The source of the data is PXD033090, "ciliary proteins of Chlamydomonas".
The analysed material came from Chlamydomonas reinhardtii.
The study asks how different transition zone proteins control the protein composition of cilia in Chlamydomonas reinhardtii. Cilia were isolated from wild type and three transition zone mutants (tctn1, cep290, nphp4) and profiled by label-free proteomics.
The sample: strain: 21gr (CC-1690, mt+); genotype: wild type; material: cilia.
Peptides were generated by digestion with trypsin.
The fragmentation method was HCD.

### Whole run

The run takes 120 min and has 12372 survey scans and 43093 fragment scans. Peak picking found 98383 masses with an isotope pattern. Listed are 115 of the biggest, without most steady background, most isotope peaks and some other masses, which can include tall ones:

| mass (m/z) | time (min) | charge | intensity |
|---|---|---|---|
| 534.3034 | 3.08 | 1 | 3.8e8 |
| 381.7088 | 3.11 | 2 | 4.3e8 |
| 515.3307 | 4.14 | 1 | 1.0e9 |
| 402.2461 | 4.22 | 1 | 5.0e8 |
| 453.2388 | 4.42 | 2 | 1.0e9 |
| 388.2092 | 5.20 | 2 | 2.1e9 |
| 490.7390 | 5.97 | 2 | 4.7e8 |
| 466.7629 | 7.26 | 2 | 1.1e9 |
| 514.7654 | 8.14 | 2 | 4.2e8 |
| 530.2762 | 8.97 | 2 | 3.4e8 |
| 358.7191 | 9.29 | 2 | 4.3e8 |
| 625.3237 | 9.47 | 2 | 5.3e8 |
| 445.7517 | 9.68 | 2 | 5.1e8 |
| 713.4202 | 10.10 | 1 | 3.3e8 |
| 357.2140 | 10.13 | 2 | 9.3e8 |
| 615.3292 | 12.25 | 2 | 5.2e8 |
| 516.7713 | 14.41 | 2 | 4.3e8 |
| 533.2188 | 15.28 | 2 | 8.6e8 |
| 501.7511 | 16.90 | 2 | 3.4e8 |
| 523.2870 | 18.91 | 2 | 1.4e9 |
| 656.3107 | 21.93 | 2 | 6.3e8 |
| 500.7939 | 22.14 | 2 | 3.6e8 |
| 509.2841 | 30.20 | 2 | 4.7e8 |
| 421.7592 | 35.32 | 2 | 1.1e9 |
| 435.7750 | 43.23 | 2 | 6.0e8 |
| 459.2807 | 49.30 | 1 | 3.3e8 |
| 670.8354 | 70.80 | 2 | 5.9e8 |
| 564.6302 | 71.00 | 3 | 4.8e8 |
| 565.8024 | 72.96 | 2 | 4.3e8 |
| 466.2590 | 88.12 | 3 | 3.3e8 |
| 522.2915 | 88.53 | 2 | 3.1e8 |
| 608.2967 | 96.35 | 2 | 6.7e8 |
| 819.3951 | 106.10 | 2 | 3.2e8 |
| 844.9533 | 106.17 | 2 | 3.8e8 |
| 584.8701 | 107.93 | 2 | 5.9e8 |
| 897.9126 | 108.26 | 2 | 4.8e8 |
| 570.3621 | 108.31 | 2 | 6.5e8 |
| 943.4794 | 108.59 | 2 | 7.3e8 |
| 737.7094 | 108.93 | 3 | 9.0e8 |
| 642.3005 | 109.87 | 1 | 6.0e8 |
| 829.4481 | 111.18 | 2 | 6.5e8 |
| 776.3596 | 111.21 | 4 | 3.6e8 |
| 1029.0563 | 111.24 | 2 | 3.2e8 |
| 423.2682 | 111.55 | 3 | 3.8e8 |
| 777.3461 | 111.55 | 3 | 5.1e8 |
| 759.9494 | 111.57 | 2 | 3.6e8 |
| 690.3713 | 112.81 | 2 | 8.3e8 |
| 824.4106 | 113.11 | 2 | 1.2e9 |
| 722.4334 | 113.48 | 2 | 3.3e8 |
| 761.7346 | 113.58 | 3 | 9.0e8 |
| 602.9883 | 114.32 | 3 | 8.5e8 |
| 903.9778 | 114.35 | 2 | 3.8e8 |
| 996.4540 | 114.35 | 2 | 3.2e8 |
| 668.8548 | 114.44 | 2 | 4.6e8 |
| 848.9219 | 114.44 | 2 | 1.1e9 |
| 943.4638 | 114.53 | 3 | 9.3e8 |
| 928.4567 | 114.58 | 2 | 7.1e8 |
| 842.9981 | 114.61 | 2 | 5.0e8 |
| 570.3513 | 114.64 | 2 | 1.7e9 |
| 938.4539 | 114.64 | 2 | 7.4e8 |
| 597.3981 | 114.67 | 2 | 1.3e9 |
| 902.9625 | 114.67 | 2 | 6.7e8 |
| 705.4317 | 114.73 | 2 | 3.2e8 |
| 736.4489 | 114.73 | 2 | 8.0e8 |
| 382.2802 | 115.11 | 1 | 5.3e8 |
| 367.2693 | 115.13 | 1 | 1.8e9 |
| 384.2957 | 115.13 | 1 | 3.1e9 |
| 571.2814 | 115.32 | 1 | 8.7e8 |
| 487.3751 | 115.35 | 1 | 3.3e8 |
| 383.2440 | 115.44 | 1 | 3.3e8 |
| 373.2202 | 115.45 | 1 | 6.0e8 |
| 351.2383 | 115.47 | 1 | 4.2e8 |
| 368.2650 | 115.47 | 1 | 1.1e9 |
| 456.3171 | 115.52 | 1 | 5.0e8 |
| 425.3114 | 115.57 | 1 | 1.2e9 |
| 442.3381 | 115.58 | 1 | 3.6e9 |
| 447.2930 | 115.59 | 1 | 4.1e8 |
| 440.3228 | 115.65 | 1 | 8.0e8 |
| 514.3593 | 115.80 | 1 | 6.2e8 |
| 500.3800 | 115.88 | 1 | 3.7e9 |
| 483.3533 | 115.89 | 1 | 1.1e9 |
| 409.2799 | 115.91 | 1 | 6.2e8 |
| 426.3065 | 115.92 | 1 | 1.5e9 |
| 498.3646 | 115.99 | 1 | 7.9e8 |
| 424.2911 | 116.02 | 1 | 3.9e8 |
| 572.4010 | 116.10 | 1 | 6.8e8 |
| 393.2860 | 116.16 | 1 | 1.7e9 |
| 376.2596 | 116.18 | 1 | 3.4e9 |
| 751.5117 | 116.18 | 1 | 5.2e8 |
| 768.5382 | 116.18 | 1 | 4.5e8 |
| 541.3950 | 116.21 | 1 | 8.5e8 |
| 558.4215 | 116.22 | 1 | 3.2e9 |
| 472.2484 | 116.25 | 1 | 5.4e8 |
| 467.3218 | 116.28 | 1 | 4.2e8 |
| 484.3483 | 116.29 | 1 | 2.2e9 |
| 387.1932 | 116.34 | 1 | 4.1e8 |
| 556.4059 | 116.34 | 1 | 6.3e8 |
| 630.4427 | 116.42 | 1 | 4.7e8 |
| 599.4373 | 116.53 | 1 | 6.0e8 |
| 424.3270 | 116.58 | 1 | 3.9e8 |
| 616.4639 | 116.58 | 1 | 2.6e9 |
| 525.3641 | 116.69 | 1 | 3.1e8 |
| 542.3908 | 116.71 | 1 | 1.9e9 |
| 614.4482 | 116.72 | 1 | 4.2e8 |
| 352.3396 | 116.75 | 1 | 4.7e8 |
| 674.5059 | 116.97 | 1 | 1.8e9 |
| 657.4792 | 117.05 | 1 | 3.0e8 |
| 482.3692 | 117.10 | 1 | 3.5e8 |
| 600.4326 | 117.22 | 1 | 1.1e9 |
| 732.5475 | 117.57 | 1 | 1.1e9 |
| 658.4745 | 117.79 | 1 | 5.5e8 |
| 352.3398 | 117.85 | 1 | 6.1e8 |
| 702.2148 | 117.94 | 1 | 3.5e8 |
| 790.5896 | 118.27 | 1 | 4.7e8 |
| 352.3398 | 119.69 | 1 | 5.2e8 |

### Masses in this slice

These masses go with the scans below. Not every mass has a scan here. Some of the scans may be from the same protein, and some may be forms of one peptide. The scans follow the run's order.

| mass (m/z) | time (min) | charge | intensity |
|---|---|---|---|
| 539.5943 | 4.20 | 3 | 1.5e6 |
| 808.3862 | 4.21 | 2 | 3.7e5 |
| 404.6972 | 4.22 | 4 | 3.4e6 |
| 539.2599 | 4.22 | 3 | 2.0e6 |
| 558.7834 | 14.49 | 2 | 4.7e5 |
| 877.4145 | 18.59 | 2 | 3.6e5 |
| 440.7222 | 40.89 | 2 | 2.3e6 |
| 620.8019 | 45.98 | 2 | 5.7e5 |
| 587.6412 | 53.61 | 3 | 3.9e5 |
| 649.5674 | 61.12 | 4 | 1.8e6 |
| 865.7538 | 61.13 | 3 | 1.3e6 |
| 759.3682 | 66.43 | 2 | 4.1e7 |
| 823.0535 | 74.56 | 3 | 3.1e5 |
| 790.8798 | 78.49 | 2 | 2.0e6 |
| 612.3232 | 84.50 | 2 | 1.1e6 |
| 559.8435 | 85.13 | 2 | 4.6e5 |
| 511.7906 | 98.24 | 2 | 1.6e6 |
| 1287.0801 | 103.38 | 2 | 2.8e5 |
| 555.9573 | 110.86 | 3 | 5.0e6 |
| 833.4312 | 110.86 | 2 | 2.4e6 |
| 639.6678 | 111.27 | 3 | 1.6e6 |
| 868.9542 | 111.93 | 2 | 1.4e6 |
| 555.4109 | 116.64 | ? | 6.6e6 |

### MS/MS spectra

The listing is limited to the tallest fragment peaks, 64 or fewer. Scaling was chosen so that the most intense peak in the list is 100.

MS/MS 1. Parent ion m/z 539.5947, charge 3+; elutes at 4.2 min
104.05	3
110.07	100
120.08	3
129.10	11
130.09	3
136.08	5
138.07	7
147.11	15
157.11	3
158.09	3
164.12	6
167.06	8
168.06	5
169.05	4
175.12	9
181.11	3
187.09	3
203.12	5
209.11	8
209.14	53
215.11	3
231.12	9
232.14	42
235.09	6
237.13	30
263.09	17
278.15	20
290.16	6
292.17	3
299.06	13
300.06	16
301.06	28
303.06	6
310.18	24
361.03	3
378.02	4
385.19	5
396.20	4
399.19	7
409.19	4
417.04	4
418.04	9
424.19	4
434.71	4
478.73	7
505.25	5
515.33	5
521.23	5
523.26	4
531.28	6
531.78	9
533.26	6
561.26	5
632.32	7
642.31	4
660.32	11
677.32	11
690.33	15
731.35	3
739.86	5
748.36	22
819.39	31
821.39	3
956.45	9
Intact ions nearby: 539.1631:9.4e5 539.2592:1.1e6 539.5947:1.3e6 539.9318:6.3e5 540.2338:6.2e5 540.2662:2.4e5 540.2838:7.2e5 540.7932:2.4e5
Fragment annotation: [(175.12, "y1 +R"), (232.14, "y2 +G"), (521.23, "y5 +SSD"), (677.32, "y7 +GV"), (748.36, "y8 +A"), (819.39, "y9 +A"), (956.45, "y10 +H"), (478.73, "y10(2+)"), (690.33, "y15(2+)"), (739.86, "y16(2+) +V"), (237.13, "b2 +HV"), (523.26, "b6"), (660.32, "b7 +H"), (399.19, "b8(2+) +H"), (434.71, "b9(2+) +A"), (157.11, "y1-H2O"), (158.09, "y1-NH3"), (215.11, "y2-NH3"), (290.16, "b3-H2O"), (505.25, "b6-H2O"), (642.31, "b7-H2O"), (209.14, "a2"), (632.32, "a7"), (533.26, "precursor-H2O(3+)"), (110.07, "immonium H")]
Proposed peptides:
1) HVAAGSHHAAGVSSDGR with an M+1 precursor | confident, 99%
From: Uncharacterized protein (CHLRE_10g440550v5, A0A2K3DAH4)

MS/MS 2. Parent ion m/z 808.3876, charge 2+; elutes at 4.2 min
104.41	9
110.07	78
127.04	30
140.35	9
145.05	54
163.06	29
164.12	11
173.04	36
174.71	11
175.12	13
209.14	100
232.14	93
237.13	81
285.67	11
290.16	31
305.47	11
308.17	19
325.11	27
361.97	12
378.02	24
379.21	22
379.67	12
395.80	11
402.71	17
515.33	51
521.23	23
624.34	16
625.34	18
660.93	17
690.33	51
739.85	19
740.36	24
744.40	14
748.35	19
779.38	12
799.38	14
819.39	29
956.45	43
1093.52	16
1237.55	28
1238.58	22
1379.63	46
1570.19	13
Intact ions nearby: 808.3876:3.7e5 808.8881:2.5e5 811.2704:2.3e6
Fragment annotation: [(175.12, "y1 +R"), (232.14, "y2 +G"), (521.23, "y5 +SSD"), (748.35, "y8 +AGV"), (819.39, "y9 +A"), (956.45, "y10 +H"), (1093.52, "y11 +H"), (1237.55, "y13 +GS"), (1379.63, "y15 +AA"), (690.33, "y15(2+)"), (739.85, "y16(2+) +V"), (237.13, "b2 +HV"), (308.17, "b3 +A"), (379.21, "b4 +A"), (290.16, "b3-H2O"), (779.38, "b8-H2O"), (209.14, "a2"), (799.38, "precursor-H2O(2+)"), (110.07, "immonium H"), (740.36, "y16(2+) isotope")]
Proposed peptides:
1) HVAAGSHHAAGVSSDGR | confident, 99%
From: Uncharacterized protein (CHLRE_10g440550v5, A0A2K3DAH4)

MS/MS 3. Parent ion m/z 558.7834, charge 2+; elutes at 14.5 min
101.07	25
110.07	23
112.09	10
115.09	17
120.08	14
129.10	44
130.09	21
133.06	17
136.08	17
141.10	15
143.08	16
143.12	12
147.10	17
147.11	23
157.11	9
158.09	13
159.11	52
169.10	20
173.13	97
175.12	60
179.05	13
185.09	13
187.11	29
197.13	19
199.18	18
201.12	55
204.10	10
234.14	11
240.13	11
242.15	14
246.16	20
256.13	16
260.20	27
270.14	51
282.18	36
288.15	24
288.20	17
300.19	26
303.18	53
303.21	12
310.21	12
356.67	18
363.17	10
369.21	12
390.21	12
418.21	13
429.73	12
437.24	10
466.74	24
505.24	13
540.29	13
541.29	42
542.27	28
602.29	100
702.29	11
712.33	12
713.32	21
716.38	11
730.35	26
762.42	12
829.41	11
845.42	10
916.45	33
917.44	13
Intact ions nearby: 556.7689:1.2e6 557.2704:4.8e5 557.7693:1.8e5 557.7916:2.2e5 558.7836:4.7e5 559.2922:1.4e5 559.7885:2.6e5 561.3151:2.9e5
Fragment annotation: [(175.12, "y1 +R"), (246.16, "y2 +A"), (303.18, "y3 +G"), (418.21, "y4 +D"), (505.24, "y5 +S"), (602.29, "y6 +P"), (730.35, "y7 +Q"), (829.41, "y8 +V"), (916.45, "y9 +S"), (201.12, "b2 +SL"), (288.15, "b3 +S"), (157.11, "y1-H2O"), (158.09, "y1-NH3"), (712.33, "y7-H2O"), (713.32, "y7-NH3"), (356.67, "y7-H2O(2+)"), (270.14, "b3-H2O"), (369.21, "b4-H2O"), (173.13, "a2"), (159.11, "int SV-CO"), (169.10, "int SV-H2O"), (185.09, "int PS"), (187.11, "int SV"), (282.18, "int LSV-H2O"), (300.19, "int LSV"), (101.07, "immonium Q"), (112.09, "immonium R-NH3")]
Proposed peptides:
1) SLSVQPSDGAR | probable, 90%
From: Uncharacterized protein (CHLRE_10g440550v5, A0A2K3DAH4)

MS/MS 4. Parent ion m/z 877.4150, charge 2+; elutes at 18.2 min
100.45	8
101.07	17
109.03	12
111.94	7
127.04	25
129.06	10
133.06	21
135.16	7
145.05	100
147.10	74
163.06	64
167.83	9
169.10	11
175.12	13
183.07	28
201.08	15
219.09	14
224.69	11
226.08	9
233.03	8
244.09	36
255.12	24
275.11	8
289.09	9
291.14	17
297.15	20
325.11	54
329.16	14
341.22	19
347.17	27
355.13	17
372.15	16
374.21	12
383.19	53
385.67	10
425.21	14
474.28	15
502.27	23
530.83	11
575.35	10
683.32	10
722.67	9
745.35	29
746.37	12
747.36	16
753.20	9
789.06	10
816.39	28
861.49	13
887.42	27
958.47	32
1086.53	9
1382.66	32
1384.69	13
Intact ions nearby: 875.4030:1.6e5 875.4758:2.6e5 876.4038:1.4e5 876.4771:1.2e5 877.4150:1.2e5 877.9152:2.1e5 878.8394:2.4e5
Fragment annotation: [(175.12, "y1 +R"), (374.21, "y4 +AAG"), (502.27, "y6 +GA"), (745.35, "y9 +GAD"), (816.39, "y10 +A"), (887.42, "y11 +A"), (958.47, "y12 +A"), (1086.53, "y13 +Q"), (1382.66, "y16 +PAQ"), (244.09, "b2 +DQ"), (372.15, "b3 +Q"), (683.32, "y16-NH3(2+)"), (747.36, "y17-NH3(2+)"), (226.08, "b2-H2O"), (355.13, "b3-NH3"), (297.15, "int QPA"), (425.21, "int QQPA"), (101.07, "immonium Q")]
Proposed peptides:
1) DQQPAQQAAAGADGAAAGR | confident, 99%
From: Uncharacterized protein (CHLRE_10g440550v5, A0A2K3DAH4)

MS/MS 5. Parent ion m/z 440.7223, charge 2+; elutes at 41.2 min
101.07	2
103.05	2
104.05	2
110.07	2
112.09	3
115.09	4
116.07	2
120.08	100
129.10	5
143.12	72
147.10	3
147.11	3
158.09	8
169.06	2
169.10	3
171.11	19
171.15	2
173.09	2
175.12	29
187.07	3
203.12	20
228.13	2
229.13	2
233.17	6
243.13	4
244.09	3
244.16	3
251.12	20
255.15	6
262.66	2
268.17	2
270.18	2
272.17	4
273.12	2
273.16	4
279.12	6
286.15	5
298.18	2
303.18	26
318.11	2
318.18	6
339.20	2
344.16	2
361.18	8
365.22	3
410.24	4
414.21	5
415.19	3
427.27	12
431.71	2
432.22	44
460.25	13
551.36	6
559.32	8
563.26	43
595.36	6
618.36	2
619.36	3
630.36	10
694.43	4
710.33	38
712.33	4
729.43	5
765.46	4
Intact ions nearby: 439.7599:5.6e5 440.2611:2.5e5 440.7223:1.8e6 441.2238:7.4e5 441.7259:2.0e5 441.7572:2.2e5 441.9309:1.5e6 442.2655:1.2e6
Fragment annotation: [(175.12, "y1 +R"), (303.18, "y3 +GA"), (432.22, "y4 +E"), (563.26, "y5 +M"), (710.33, "y6 +F"), (171.11, "b2 +GL"), (318.18, "b3 +F"), (158.09, "y1-NH3"), (229.13, "y2-NH3"), (286.15, "y3-NH3"), (414.21, "y4-H2O"), (415.19, "y4-NH3"), (143.12, "a2"), (431.71, "precursor-H2O(2+)"), (169.06, "int EG-H2O"), (187.07, "int EG"), (251.12, "int FM-CO"), (279.12, "int FM"), (318.11, "int MEG"), (104.05, "immonium M"), (112.09, "immonium R-NH3"), (120.08, "immonium F")]
Proposed peptides:
1) GLFMEGAR | confident, 99%
From: Uncharacterized protein (CHLRE_09g392282v5, A0A2K3DE97)

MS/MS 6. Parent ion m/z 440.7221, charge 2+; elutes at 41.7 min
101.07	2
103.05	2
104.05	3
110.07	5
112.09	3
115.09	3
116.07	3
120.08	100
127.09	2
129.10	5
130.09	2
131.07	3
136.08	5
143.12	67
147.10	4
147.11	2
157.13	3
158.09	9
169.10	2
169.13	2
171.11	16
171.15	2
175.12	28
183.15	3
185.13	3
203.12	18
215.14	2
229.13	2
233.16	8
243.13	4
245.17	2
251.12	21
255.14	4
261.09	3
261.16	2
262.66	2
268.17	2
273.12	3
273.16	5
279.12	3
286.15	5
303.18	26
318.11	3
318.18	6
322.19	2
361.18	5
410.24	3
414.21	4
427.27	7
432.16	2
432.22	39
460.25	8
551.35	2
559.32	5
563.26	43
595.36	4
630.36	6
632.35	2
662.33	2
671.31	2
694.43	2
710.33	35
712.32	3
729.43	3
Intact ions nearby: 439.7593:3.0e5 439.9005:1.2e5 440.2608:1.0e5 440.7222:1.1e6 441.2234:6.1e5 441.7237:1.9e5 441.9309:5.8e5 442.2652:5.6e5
Same precursor as scan 5. Recurring here: scan 5's b2, b3, y1, y3, y4, y5 and y6.
Fragment annotation: [(175.12, "y1 +R"), (303.18, "y3 +GA"), (432.22, "y4 +E"), (563.26, "y5 +M"), (710.33, "y6 +F"), (171.11, "b2 +GL"), (318.18, "b3 +F"), (158.09, "y1-NH3"), (229.13, "y2-NH3"), (286.15, "y3-NH3"), (414.21, "y4-H2O"), (143.12, "a2"), (233.16, "int LF-CO"), (251.12, "int FM-CO"), (261.09, "int ME"), (261.16, "int LF"), (279.12, "int FM"), (318.11, "int MEG"), (104.05, "immonium M"), (112.09, "immonium R-NH3"), (120.08, "immonium F")]
Proposed peptides:
1) GLFMEGAR | confident, 99%
From: Uncharacterized protein (CHLRE_09g392282v5, A0A2K3DE97)

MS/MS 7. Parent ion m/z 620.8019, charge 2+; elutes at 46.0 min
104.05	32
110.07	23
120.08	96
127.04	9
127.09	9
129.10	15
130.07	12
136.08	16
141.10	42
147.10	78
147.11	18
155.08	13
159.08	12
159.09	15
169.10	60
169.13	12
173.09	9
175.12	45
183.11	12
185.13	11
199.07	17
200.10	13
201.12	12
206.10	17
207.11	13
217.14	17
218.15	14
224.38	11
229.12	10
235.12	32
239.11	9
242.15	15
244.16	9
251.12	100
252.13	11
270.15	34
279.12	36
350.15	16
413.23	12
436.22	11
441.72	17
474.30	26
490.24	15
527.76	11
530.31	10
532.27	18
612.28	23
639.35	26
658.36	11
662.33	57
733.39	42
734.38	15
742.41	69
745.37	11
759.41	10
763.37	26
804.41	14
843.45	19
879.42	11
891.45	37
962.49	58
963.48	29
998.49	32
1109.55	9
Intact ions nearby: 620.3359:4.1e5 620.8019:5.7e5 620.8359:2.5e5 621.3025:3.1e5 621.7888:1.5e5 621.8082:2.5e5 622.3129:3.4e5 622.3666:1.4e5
Fragment annotation: [(175.12, "y1 +R"), (474.30, "y4 +TVV"), (733.39, "y7 +GSD"), (804.41, "y8 +A"), (891.45, "y9 +S"), (962.49, "y10 +A"), (1109.55, "y11 +F"), (279.12, "b2 +MF"), (350.15, "b3 +A"), (658.36, "y6-H2O"), (251.12, "a2"), (612.28, "precursor-NH3(2+)"), (104.05, "immonium M"), (120.08, "immonium F")]
Proposed peptides:
1) MFASAGSDTVVR | confident, 99%
From: Uncharacterized protein (CHLRE_06g305000v5, A0A2K3DR79)

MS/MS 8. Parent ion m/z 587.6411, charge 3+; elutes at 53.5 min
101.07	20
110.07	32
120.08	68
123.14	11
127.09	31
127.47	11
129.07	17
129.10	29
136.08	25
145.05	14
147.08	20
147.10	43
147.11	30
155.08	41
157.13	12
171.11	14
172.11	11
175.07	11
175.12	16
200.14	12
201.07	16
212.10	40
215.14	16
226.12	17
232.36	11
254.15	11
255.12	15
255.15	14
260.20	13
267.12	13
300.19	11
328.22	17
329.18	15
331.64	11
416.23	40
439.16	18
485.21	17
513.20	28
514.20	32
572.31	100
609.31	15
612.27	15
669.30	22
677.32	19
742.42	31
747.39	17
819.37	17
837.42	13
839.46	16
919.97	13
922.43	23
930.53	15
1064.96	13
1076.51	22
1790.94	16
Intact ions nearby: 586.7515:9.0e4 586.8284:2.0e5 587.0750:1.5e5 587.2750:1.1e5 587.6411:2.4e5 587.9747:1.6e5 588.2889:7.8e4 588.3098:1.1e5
Fragment annotation: [(175.12, "y1 +R"), (416.23, "y4 +SGP"), (572.31, "y6 +GV"), (742.42, "y8 +GL"), (839.46, "y9 +P"), (175.07, "b2 +SS"), (513.20, "b6"), (612.27, "b7 +V"), (669.30, "b8 +G"), (922.43, "b11 +PVG"), (1076.51, "b13 +PG"), (255.15, "y2-NH3"), (147.08, "a2"), (485.21, "a6"), (212.10, "int GPG"), (110.07, "immonium H")]
Proposed peptides:
1) SSGSGHVGPVGPGLGVSGPR | confident, 99%
From: Uncharacterized protein (CHLRE_10g440550v5, A0A2K3DAH4)

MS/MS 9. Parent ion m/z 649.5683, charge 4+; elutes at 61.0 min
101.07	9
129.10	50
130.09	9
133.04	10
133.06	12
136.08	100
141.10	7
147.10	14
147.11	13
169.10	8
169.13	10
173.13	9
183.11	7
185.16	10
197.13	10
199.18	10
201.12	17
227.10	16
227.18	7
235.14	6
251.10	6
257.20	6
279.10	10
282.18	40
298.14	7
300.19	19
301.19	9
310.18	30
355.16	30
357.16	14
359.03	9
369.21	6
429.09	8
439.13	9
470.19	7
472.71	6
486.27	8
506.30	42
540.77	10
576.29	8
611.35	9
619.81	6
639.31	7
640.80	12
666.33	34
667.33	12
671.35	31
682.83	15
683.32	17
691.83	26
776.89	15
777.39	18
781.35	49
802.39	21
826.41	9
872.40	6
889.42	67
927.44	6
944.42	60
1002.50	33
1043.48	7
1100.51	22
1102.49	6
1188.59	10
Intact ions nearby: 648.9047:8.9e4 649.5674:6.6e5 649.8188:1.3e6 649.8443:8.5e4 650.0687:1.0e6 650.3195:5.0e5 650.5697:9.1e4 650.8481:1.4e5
Fragment annotation: [(147.11, "y1 +K"), (310.18, "y2 +Y"), (506.30, "y4 +PV"), (666.33, "y5 +C(+57.02)"), (781.35, "y6 +D"), (944.42, "y7 +Y"), (472.71, "y7(2+)"), (1043.48, "y8 +V"), (1100.51, "y9 +G"), (257.20, "b2 +KK"), (129.10, "b2(2+)"), (611.35, "b5 +PEQ"), (540.77, "b10(2+)"), (576.29, "b11(2+) +A"), (619.81, "b12(2+) +S"), (691.83, "b14(2+) +GS"), (776.89, "b16(2+) +IG"), (826.41, "b17(2+) +V"), (130.09, "y1-NH3"), (639.31, "b13-H2O(2+)"), (682.83, "b14-H2O(2+)"), (683.32, "b14-NH3(2+)"), (141.10, "int PA-CO"), (169.10, "int PA"), (169.13, "int PV-CO"), (173.13, "int SI-CO"), (183.11, "int SI-H2O"), (197.13, "int PV"), (201.12, "int SI"), (227.10, "int PE"), (251.10, "int YD-CO"), (279.10, "int YD"), (298.14, "int PAE"), (355.16, "int PEQ"), (357.16, "int C(+57.02)PV"), (439.13, "int YDC(+57.02)"), (470.19, "int PAEGD"), (101.07, "immonium Q"), (133.04, "immonium C(cam)"), (136.08, "immonium Y"), (777.39, "b16(2+) isotope")]
Proposed peptides:
1) KKPEQPAEGDASGSIGVYDC(+57.02)PVYK | confident, 99%
From: Uncharacterized protein (CHLRE_09g392282v5, A0A2K3DE97)

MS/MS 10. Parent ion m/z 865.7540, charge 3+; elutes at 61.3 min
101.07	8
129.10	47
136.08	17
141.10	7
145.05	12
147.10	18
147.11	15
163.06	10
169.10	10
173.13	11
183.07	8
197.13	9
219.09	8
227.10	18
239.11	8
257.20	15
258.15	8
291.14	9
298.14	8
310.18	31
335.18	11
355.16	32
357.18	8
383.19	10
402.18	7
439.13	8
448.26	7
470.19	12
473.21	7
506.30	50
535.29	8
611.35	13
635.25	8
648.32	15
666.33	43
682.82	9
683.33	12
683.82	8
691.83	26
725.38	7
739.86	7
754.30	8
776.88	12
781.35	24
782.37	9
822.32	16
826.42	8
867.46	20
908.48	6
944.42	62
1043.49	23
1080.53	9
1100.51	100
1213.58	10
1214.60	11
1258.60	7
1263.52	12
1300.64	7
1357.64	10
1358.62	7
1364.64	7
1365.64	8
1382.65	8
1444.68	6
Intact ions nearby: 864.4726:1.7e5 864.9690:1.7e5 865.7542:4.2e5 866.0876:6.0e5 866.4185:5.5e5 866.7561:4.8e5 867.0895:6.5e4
Same neutral mass as scan 9, at another charge and at about the same time. Shared peaks include that scan's y1, y2, y4, y5, y6, y7, y8 and y9.
Fragment annotation: [(147.11, "y1 +K"), (310.18, "y2 +Y"), (506.30, "y4 +PV"), (666.33, "y5 +C(+57.02)"), (781.35, "y6 +D"), (944.42, "y7 +Y"), (1043.49, "y8 +V"), (1100.51, "y9 +G"), (1213.58, "y10 +I"), (1300.64, "y11 +S"), (1357.64, "y12 +G"), (1444.68, "y13 +S"), (257.20, "b2 +KK"), (129.10, "b2(2+)"), (611.35, "b5 +PEQ"), (908.48, "b8 +PAE"), (1080.53, "b10 +GD"), (648.32, "b13(2+) +ASG"), (1382.65, "b14 +S"), (691.83, "b14(2+)"), (776.88, "b16(2+) +IG"), (826.42, "b17(2+) +V"), (1364.64, "b14-H2O"), (1365.64, "b14-NH3"), (682.82, "b14-H2O(2+)"), (739.86, "b15-NH3(2+)"), (141.10, "int PA-CO"), (169.10, "int PA"), (197.13, "int PV"), (227.10, "int PE"), (258.15, "int GSI"), (298.14, "int PAE"), (355.16, "int PEQ"), (439.13, "int YDC(+57.02)"), (470.19, "int PAEGD"), (101.07, "immonium Q"), (136.08, "immonium Y")]
Proposed peptides:
1) KKPEQPAEGDASGSIGVYDC(+57.02)PVYK | confident, 99%
From: Uncharacterized protein (CHLRE_09g392282v5, A0A2K3DE97)

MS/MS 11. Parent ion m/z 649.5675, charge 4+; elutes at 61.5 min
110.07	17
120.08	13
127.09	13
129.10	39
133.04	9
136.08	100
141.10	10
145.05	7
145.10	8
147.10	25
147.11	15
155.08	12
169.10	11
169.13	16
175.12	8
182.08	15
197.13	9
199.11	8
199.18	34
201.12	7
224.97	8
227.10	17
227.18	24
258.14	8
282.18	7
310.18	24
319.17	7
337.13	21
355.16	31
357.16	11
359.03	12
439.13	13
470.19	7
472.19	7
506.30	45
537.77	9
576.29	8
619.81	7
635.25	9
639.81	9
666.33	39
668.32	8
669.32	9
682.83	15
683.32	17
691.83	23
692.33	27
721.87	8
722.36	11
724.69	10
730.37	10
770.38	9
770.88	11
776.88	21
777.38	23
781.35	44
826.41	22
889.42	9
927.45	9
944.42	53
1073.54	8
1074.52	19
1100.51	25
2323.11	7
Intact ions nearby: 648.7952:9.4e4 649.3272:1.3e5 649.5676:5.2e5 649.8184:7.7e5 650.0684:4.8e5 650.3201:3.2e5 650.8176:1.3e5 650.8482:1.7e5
Same neutral mass as scan 10, at another charge and at about the same time. Shared peaks include that scan's b16(2+), y1, y2, y4, y5, y6, y7 and y9.
Fragment annotation: [(147.11, "y1 +K"), (310.18, "y2 +Y"), (506.30, "y4 +PV"), (666.33, "y5 +C(+57.02)"), (781.35, "y6 +D"), (944.42, "y7 +Y"), (1100.51, "y9 +GV"), (129.10, "b2(2+) +KK"), (576.29, "b11(2+)"), (619.81, "b12(2+) +S"), (691.83, "b14(2+) +GS"), (776.88, "b16(2+) +IG"), (639.81, "b13-NH3(2+)"), (682.83, "b14-H2O(2+)"), (683.32, "b14-NH3(2+)"), (141.10, "int PA-CO"), (169.10, "int PA"), (169.13, "int PV-CO"), (197.13, "int PV"), (199.11, "int PE-CO"), (201.12, "int SI"), (227.10, "int PE"), (355.16, "int PEQ"), (357.16, "int C(+57.02)PV"), (439.13, "int YDC(+57.02)"), (470.19, "int PAEGD"), (472.19, "int DC(+57.02)PV"), (133.04, "immonium C(cam)"), (136.08, "immonium Y"), (692.33, "b14(2+) isotope"), (777.38, "b16(2+) isotope")]
Proposed peptides:
1) KKPEQPAEGDASGSIGVYDC(+57.02)PVYK | confident, 99%
From: Uncharacterized protein (CHLRE_09g392282v5, A0A2K3DE97)

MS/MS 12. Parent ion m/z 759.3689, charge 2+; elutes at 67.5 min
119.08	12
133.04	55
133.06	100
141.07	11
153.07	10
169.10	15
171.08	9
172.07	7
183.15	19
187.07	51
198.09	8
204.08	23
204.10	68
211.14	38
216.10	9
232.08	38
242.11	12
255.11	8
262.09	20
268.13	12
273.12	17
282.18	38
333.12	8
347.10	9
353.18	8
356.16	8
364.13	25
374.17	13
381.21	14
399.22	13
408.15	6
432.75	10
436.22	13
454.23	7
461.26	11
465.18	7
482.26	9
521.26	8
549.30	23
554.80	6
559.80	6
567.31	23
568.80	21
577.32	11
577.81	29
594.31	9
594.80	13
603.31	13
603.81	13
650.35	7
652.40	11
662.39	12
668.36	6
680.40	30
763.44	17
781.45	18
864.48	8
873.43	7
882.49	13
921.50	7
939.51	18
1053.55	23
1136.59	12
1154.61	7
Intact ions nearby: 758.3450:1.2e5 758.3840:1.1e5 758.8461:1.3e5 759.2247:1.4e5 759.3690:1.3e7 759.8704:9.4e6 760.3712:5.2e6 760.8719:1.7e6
Fragment annotation: no ion series assigned
Proposed peptides: none found

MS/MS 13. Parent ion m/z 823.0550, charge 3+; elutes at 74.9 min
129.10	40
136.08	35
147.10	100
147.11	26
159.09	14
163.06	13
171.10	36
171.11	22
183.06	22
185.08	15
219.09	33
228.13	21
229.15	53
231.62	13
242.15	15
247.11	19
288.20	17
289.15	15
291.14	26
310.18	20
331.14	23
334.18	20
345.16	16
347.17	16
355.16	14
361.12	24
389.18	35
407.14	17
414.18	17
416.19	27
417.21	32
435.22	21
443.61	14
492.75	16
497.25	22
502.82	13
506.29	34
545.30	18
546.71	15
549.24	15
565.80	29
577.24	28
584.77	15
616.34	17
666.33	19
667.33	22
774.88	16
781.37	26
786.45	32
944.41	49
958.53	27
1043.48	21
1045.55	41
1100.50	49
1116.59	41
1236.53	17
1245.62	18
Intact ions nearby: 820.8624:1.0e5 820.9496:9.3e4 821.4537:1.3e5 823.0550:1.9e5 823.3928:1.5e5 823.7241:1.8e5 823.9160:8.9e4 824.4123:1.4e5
Compared with scan 10, this peptide measures about 128.10 Da lighter. Recurring here: scan 10's y1, y2, y4, y5, y7, y8 and y9.
Fragment annotation: [(147.11, "y1 +K"), (310.18, "y2 +Y"), (506.29, "y4 +PV"), (666.33, "y5 +C(+57.02)"), (781.37, "y6 +D"), (944.41, "y7 +Y"), (1043.48, "y8 +V"), (1100.50, "y9 +G"), (129.10, "y1-H2O"), (1236.53, "b13-H2O"), (136.08, "immonium Y")]
Proposed peptides:
1) KPEQPAEGDASGSIGVYDC(+57.02)PVYK | probable, 90%
From: Uncharacterized protein (CHLRE_09g392282v5, A0A2K3DE97)

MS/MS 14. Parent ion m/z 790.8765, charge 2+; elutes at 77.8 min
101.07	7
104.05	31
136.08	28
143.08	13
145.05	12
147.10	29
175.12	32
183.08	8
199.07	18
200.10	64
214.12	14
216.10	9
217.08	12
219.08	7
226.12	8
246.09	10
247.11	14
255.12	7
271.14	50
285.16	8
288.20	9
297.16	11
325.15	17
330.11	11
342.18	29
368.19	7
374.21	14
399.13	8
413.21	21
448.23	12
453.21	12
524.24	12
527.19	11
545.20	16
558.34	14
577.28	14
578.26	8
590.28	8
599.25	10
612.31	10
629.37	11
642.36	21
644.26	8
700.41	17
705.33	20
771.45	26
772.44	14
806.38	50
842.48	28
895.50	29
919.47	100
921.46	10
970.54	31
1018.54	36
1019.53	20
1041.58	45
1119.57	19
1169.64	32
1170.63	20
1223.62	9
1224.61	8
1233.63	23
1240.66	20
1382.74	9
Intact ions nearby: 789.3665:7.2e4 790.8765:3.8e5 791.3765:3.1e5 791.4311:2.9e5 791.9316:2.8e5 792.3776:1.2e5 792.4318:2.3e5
Fragment annotation: [(175.12, "y1 +R"), (288.20, "y2 +I"), (448.23, "y3 +C(+57.02)"), (577.28, "y4 +E"), (705.33, "y5 +Q"), (806.38, "y6 +T"), (919.47, "y7 +L"), (1018.54, "y8 +V"), (1233.63, "y10 +NT"), (217.08, "b2 +ES"), (199.07, "b2-H2O"), (330.11, "b3-H2O"), (545.20, "b5-H2O"), (101.07, "immonium Q"), (104.05, "immonium M")]
Proposed peptides:
1) ESMNTVLTQEC(+57.02)IR | confident, 99%
From: Uncharacterized protein (CHLRE_09g392282v5, A0A2K3DE97)

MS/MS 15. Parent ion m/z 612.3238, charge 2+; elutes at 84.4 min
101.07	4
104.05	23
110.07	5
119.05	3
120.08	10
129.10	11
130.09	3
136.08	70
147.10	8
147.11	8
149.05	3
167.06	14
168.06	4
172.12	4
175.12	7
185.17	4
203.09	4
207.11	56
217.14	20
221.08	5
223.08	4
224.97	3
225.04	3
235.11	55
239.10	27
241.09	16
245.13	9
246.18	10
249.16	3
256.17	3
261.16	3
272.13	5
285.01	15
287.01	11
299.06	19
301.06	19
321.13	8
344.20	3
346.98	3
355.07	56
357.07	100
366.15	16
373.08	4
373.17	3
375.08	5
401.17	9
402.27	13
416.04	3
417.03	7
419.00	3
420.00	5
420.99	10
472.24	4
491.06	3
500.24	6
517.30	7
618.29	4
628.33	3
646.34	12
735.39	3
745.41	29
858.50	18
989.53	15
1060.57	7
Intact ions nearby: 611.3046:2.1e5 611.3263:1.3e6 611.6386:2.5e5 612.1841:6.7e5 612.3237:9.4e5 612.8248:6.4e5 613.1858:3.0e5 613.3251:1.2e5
Fragment annotation: [(147.11, "y1 +K"), (246.18, "y2 +V"), (402.27, "y4 +GV"), (517.30, "y5 +D"), (646.34, "y6 +E"), (745.41, "y7 +V"), (858.50, "y8 +L"), (989.53, "y9 +M"), (1060.57, "y10 +A"), (235.11, "b2 +YA"), (366.15, "b3 +M"), (129.10, "y1-H2O"), (130.09, "y1-NH3"), (628.33, "y6-H2O"), (207.11, "a2"), (203.09, "int AM"), (217.14, "int ML-CO"), (245.13, "int ML"), (256.17, "int GVV"), (272.13, "int DGV"), (344.20, "int MLV"), (401.17, "int VEDG"), (104.05, "immonium M"), (136.08, "immonium Y")]
Proposed peptides:
1) YAMLVEDGVVK | confident, 99%
From: Glutaredoxin-dependent peroxiredoxin (CHLRE_10g449550v5, A8HZQ4)

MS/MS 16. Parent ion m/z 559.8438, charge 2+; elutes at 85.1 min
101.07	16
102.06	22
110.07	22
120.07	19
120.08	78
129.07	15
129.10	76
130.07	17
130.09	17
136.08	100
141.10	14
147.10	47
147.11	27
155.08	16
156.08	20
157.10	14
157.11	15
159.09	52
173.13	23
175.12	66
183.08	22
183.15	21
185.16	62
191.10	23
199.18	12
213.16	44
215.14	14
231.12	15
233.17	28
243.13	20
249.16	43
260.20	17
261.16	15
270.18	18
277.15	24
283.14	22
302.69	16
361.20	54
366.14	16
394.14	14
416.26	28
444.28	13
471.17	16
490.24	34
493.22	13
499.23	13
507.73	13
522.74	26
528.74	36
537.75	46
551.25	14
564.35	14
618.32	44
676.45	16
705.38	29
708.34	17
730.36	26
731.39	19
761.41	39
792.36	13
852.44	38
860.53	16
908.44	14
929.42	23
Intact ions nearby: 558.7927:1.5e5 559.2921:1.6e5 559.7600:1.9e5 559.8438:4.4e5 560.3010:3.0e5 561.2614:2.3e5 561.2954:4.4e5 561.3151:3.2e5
Fragment annotation: no ion series assigned
Proposed peptides: not identified

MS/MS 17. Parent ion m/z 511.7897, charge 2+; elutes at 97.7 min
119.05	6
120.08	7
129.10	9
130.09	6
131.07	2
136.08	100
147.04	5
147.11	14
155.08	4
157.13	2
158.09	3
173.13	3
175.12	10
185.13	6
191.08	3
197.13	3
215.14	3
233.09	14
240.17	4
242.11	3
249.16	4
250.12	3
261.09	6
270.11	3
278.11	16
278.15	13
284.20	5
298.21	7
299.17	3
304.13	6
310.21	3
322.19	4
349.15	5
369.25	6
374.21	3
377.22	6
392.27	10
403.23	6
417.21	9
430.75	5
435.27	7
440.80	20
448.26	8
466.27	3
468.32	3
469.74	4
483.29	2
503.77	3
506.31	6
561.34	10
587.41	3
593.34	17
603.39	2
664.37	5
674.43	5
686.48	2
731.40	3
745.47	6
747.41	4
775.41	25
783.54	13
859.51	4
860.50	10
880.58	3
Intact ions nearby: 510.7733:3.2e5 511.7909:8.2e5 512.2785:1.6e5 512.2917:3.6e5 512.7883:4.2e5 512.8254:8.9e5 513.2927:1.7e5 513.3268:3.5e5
Fragment annotation: [(147.11, "y1 +K"), (278.15, "y2 +M"), (377.22, "y3 +V"), (448.26, "y4 +A"), (561.34, "y5 +L"), (674.43, "y6 +L"), (745.47, "y7 +A"), (859.51, "y8 +N"), (278.11, "b2 +YN"), (349.15, "b3 +A"), (129.10, "y1-H2O"), (130.09, "y1-NH3"), (261.09, "b2-NH3"), (250.12, "a2"), (157.13, "int AL-CO"), (185.13, "int AL"), (284.20, "int LAV"), (298.21, "int ALL"), (299.17, "int NAL"), (369.25, "int ALLA"), (136.08, "immonium Y")]
Proposed peptides:
1) YNALLAVMK | confident, 99%
From: Uncharacterized protein (CHLRE_09g392282v5, A0A2K3DE97)

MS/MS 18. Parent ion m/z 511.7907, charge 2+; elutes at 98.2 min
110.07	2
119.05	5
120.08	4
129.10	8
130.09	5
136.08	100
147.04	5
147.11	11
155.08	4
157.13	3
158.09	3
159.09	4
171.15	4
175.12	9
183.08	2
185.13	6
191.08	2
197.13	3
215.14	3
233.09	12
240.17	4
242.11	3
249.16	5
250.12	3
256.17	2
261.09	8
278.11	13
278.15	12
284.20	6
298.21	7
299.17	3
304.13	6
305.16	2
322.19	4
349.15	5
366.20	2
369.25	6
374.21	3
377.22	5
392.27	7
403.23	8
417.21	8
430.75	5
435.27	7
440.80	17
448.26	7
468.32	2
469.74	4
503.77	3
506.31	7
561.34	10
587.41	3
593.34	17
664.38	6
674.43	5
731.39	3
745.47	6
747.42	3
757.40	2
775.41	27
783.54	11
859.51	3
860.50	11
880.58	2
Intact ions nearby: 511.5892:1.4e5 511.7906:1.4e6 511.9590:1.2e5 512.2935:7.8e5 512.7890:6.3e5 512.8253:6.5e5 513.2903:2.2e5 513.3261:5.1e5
Same precursor as scan 17. Recurring here: scan 17's y1, y2, y3, y4, y5, y6, y7 and y8.
Fragment annotation: [(147.11, "y1 +K"), (278.15, "y2 +M"), (377.22, "y3 +V"), (448.26, "y4 +A"), (561.34, "y5 +L"), (674.43, "y6 +L"), (745.47, "y7 +A"), (859.51, "y8 +N"), (278.11, "b2 +YN"), (349.15, "b3 +A"), (129.10, "y1-H2O"), (130.09, "y1-NH3"), (261.09, "b2-NH3"), (250.12, "a2"), (157.13, "int AL-CO"), (185.13, "int AL"), (284.20, "int LAV"), (298.21, "int ALL"), (299.17, "int NAL"), (369.25, "int ALLA"), (136.08, "immonium Y")]
Proposed peptides:
1) YNALLAVMK | confident, 99%
From: Uncharacterized protein (CHLRE_09g392282v5, A0A2K3DE97)

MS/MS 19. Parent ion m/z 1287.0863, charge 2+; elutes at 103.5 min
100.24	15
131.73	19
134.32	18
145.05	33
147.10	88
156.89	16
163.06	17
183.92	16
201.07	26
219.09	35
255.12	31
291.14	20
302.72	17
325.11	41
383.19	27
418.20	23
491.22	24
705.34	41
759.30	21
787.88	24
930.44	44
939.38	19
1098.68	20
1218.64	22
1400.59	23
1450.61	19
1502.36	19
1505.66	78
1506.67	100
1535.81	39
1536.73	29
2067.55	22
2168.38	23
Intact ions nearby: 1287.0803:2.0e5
Fragment annotation: no ion series assigned
Proposed peptides: no peptide assigned

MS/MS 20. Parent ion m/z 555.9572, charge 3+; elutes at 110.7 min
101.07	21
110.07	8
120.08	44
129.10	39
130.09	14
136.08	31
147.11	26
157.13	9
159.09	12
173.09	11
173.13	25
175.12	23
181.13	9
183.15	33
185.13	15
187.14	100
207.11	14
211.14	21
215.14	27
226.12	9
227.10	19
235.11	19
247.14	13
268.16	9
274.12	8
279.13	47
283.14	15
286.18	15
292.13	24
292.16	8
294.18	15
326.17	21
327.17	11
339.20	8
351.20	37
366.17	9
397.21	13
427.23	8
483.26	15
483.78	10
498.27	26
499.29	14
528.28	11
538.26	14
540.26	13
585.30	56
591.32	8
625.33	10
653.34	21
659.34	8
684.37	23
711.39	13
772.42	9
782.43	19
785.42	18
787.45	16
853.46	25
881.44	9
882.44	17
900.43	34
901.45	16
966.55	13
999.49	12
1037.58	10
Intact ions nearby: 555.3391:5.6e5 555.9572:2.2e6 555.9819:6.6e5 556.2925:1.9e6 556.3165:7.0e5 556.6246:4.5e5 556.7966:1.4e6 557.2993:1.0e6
Fragment annotation: [(147.11, "y1 +K"), (294.18, "y2 +F"), (351.20, "y3 +G"), (498.27, "y4 +F"), (585.30, "y5 +S"), (684.37, "y6 +V"), (785.42, "y7 +T"), (900.43, "y8 +D"), (292.16, "b2 +KY"), (653.34, "b5 +TYP"), (327.17, "b5(2+)"), (881.44, "b7 +ID"), (129.10, "y1-H2O"), (130.09, "y1-NH3"), (882.44, "y8-H2O"), (538.26, "b4-H2O"), (274.12, "int SFG-H2O"), (292.13, "int SFG"), (326.17, "int PID"), (120.08, "immonium F"), (136.08, "immonium Y")]
Proposed peptides:
1) KYTYPIDTVSFGFK | confident, 99%
From: Uncharacterized protein (CHLRE_09g392282v5, A0A2K3DE97)
Probable second peptide in the scan: TIEATLALAAGLHTAGR/3 at m/z 555.98, with y1 175.12, b2 215.14, y7 711.39, y8 782.43, y9 853.46, y10 966.55, y11 1037.58

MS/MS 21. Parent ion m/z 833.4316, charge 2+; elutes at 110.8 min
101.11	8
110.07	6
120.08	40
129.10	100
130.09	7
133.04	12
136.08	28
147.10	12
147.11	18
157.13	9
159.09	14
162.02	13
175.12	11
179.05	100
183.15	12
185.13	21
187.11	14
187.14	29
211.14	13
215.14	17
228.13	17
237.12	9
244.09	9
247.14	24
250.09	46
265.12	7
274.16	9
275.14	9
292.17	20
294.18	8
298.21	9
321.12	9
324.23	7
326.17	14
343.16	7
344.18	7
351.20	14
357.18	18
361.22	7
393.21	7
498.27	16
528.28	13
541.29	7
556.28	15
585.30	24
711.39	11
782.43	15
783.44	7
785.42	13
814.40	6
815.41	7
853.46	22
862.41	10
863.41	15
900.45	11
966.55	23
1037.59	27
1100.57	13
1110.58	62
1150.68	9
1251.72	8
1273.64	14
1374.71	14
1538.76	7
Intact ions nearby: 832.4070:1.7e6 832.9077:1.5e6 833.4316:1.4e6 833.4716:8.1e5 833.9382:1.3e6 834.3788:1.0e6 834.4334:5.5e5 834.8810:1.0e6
The same neutral mass as scan 20, in a different charge state and at about the same time. Shared peaks include scan 20's b2, y1, y2, y3, y4, y5, y7 and y8.
Fragment annotation: [(147.11, "y1 +K"), (294.18, "y2 +F"), (351.20, "y3 +G"), (498.27, "y4 +F"), (585.30, "y5 +S"), (785.42, "y7 +TV"), (900.45, "y8 +D"), (1110.58, "y10 +PI"), (1273.64, "y11 +Y"), (1374.71, "y12 +T"), (292.17, "b2 +KY"), (393.21, "b3 +T"), (556.28, "b4 +Y"), (541.29, "b9(2+)"), (129.10, "y1-H2O"), (130.09, "y1-NH3"), (274.16, "b2-H2O"), (275.14, "b2-NH3"), (101.11, "a1"), (528.28, "a4"), (326.17, "int PID"), (120.08, "immonium F"), (136.08, "immonium Y")]
Proposed peptides:
1) KYTYPIDTVSFGFK | confident, 99%
From: Uncharacterized protein (CHLRE_09g392282v5, A0A2K3DE97)
Probable second peptide in the scan: TIEATLALAAGLHTAGR/2 at m/z 833.47, with y1 175.12, b2 215.14, b3 344.18, y7 711.39, y8 782.43, y9 853.46, y10 966.55, y11 1037.59, y13 1251.72

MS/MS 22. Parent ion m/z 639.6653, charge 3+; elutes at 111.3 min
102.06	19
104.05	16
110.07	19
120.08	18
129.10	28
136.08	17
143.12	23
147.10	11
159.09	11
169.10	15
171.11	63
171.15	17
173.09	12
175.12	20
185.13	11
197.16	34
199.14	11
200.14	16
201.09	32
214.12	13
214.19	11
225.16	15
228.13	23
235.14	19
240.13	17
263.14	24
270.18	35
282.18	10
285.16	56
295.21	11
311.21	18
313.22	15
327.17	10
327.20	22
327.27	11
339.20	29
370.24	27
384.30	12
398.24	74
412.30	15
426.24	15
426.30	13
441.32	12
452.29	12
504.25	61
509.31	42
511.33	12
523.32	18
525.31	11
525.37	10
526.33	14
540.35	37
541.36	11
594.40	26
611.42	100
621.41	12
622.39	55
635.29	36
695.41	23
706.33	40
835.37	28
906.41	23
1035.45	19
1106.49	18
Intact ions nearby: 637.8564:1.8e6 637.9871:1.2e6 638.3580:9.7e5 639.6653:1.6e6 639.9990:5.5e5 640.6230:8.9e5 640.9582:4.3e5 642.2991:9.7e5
Fragment annotation: no ion series assigned
Proposed peptides: not identified

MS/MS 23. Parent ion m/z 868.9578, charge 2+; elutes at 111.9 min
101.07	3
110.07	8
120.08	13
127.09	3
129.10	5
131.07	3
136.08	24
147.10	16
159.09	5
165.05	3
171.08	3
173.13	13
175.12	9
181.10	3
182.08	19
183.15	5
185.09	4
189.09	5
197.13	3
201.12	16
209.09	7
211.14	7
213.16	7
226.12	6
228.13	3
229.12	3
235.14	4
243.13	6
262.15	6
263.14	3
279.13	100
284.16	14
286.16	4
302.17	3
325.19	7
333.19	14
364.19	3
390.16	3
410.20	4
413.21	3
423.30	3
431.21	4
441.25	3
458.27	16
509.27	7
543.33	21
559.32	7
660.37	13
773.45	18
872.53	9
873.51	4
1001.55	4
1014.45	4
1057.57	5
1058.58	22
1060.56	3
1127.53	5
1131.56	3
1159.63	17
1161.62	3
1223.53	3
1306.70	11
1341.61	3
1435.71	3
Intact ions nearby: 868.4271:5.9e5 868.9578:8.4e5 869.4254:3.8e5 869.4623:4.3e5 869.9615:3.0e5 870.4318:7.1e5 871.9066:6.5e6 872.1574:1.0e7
Fragment annotation: [(175.12, "y1 +R"), (262.15, "y2 +S"), (458.27, "y4 +PV"), (559.32, "y5 +T"), (660.37, "y6 +T"), (773.45, "y7 +L"), (872.53, "y8 +V"), (1001.55, "y9 +E"), (1058.58, "y10 +G"), (1159.63, "y11 +T"), (1306.70, "y12 +F"), (189.09, "b2 +TS"), (302.17, "b3 +L"), (431.21, "b4 +E"), (441.25, "y4-NH3"), (171.08, "b2-H2O"), (284.16, "b3-H2O"), (413.21, "b4-H2O"), (120.08, "immonium F")]
Proposed peptides:
1) TSLEFTGEVLTTPVSR | confident, 99%
From: Vacuolar proton pump subunit B (CHLRE_02g076350v5, A8IA45)

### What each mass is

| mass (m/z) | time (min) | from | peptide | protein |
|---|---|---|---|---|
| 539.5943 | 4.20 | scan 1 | HVAAGSHHAAGVSSDGR with an M+1 precursor | Uncharacterized protein (A0A2K3DAH4) |
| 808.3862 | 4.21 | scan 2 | HVAAGSHHAAGVSSDGR | Uncharacterized protein (A0A2K3DAH4) |
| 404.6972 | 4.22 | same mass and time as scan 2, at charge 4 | HVAAGSHHAAGVSSDGR | Uncharacterized protein (A0A2K3DAH4) |
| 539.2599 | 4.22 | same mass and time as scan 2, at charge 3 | HVAAGSHHAAGVSSDGR | Uncharacterized protein (A0A2K3DAH4) |
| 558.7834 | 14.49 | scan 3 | SLSVQPSDGAR | Uncharacterized protein (A0A2K3DAH4) |
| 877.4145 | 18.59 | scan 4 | DQQPAQQAAAGADGAAAGR | Uncharacterized protein (A0A2K3DAH4) |
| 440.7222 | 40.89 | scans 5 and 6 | GLFMEGAR | Uncharacterized protein (A0A2K3DE97) |
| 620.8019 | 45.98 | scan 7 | MFASAGSDTVVR | Uncharacterized protein (A0A2K3DR79) |
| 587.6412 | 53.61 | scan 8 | SSGSGHVGPVGPGLGVSGPR | Uncharacterized protein (A0A2K3DAH4) |
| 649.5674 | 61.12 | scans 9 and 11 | KKPEQPAEGDASGSIGVYDC(+57.02)PVYK | Uncharacterized protein (A0A2K3DE97) |
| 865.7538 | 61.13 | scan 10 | KKPEQPAEGDASGSIGVYDC(+57.02)PVYK | Uncharacterized protein (A0A2K3DE97) |
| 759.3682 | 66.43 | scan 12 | unknown | - |
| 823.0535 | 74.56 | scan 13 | KPEQPAEGDASGSIGVYDC(+57.02)PVYK | Uncharacterized protein (A0A2K3DE97) |
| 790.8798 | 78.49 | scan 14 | ESMNTVLTQEC(+57.02)IR | Uncharacterized protein (A0A2K3DE97) |
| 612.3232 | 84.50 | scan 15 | YAMLVEDGVVK | Glutaredoxin-dependent peroxiredoxin (A8HZQ4) |
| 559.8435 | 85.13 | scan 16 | unknown | - |
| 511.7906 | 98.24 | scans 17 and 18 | YNALLAVMK | Uncharacterized protein (A0A2K3DE97) |
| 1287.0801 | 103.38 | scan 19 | unknown | - |
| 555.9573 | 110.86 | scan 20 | KYTYPIDTVSFGFK | Uncharacterized protein (A0A2K3DE97) |
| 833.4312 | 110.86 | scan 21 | KYTYPIDTVSFGFK | Uncharacterized protein (A0A2K3DE97) |
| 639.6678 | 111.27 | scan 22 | unknown | - |
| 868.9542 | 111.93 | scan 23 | TSLEFTGEVLTTPVSR | Vacuolar proton pump subunit B (A8IA45) |
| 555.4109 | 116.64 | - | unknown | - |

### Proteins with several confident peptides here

- Scans 1, 2, 3, 4 and 8: 4 peptides of Uncharacterized protein (CHLRE_10g440550v5, A0A2K3DAH4). These scans cover residues 25-44, 499-515, 1577-1587 and 2764-2782 of its 3892 residues.
- Scans 5, 6, 9, 10, 11, 13, 14, 17, 18, 20 and 21: 6 peptides of Uncharacterized protein (CHLRE_09g392282v5, A0A2K3DE97). These scans cover residues 3907-3928, 4023-4036, 4058-4065 and 4097-4120 of its 4165 residues.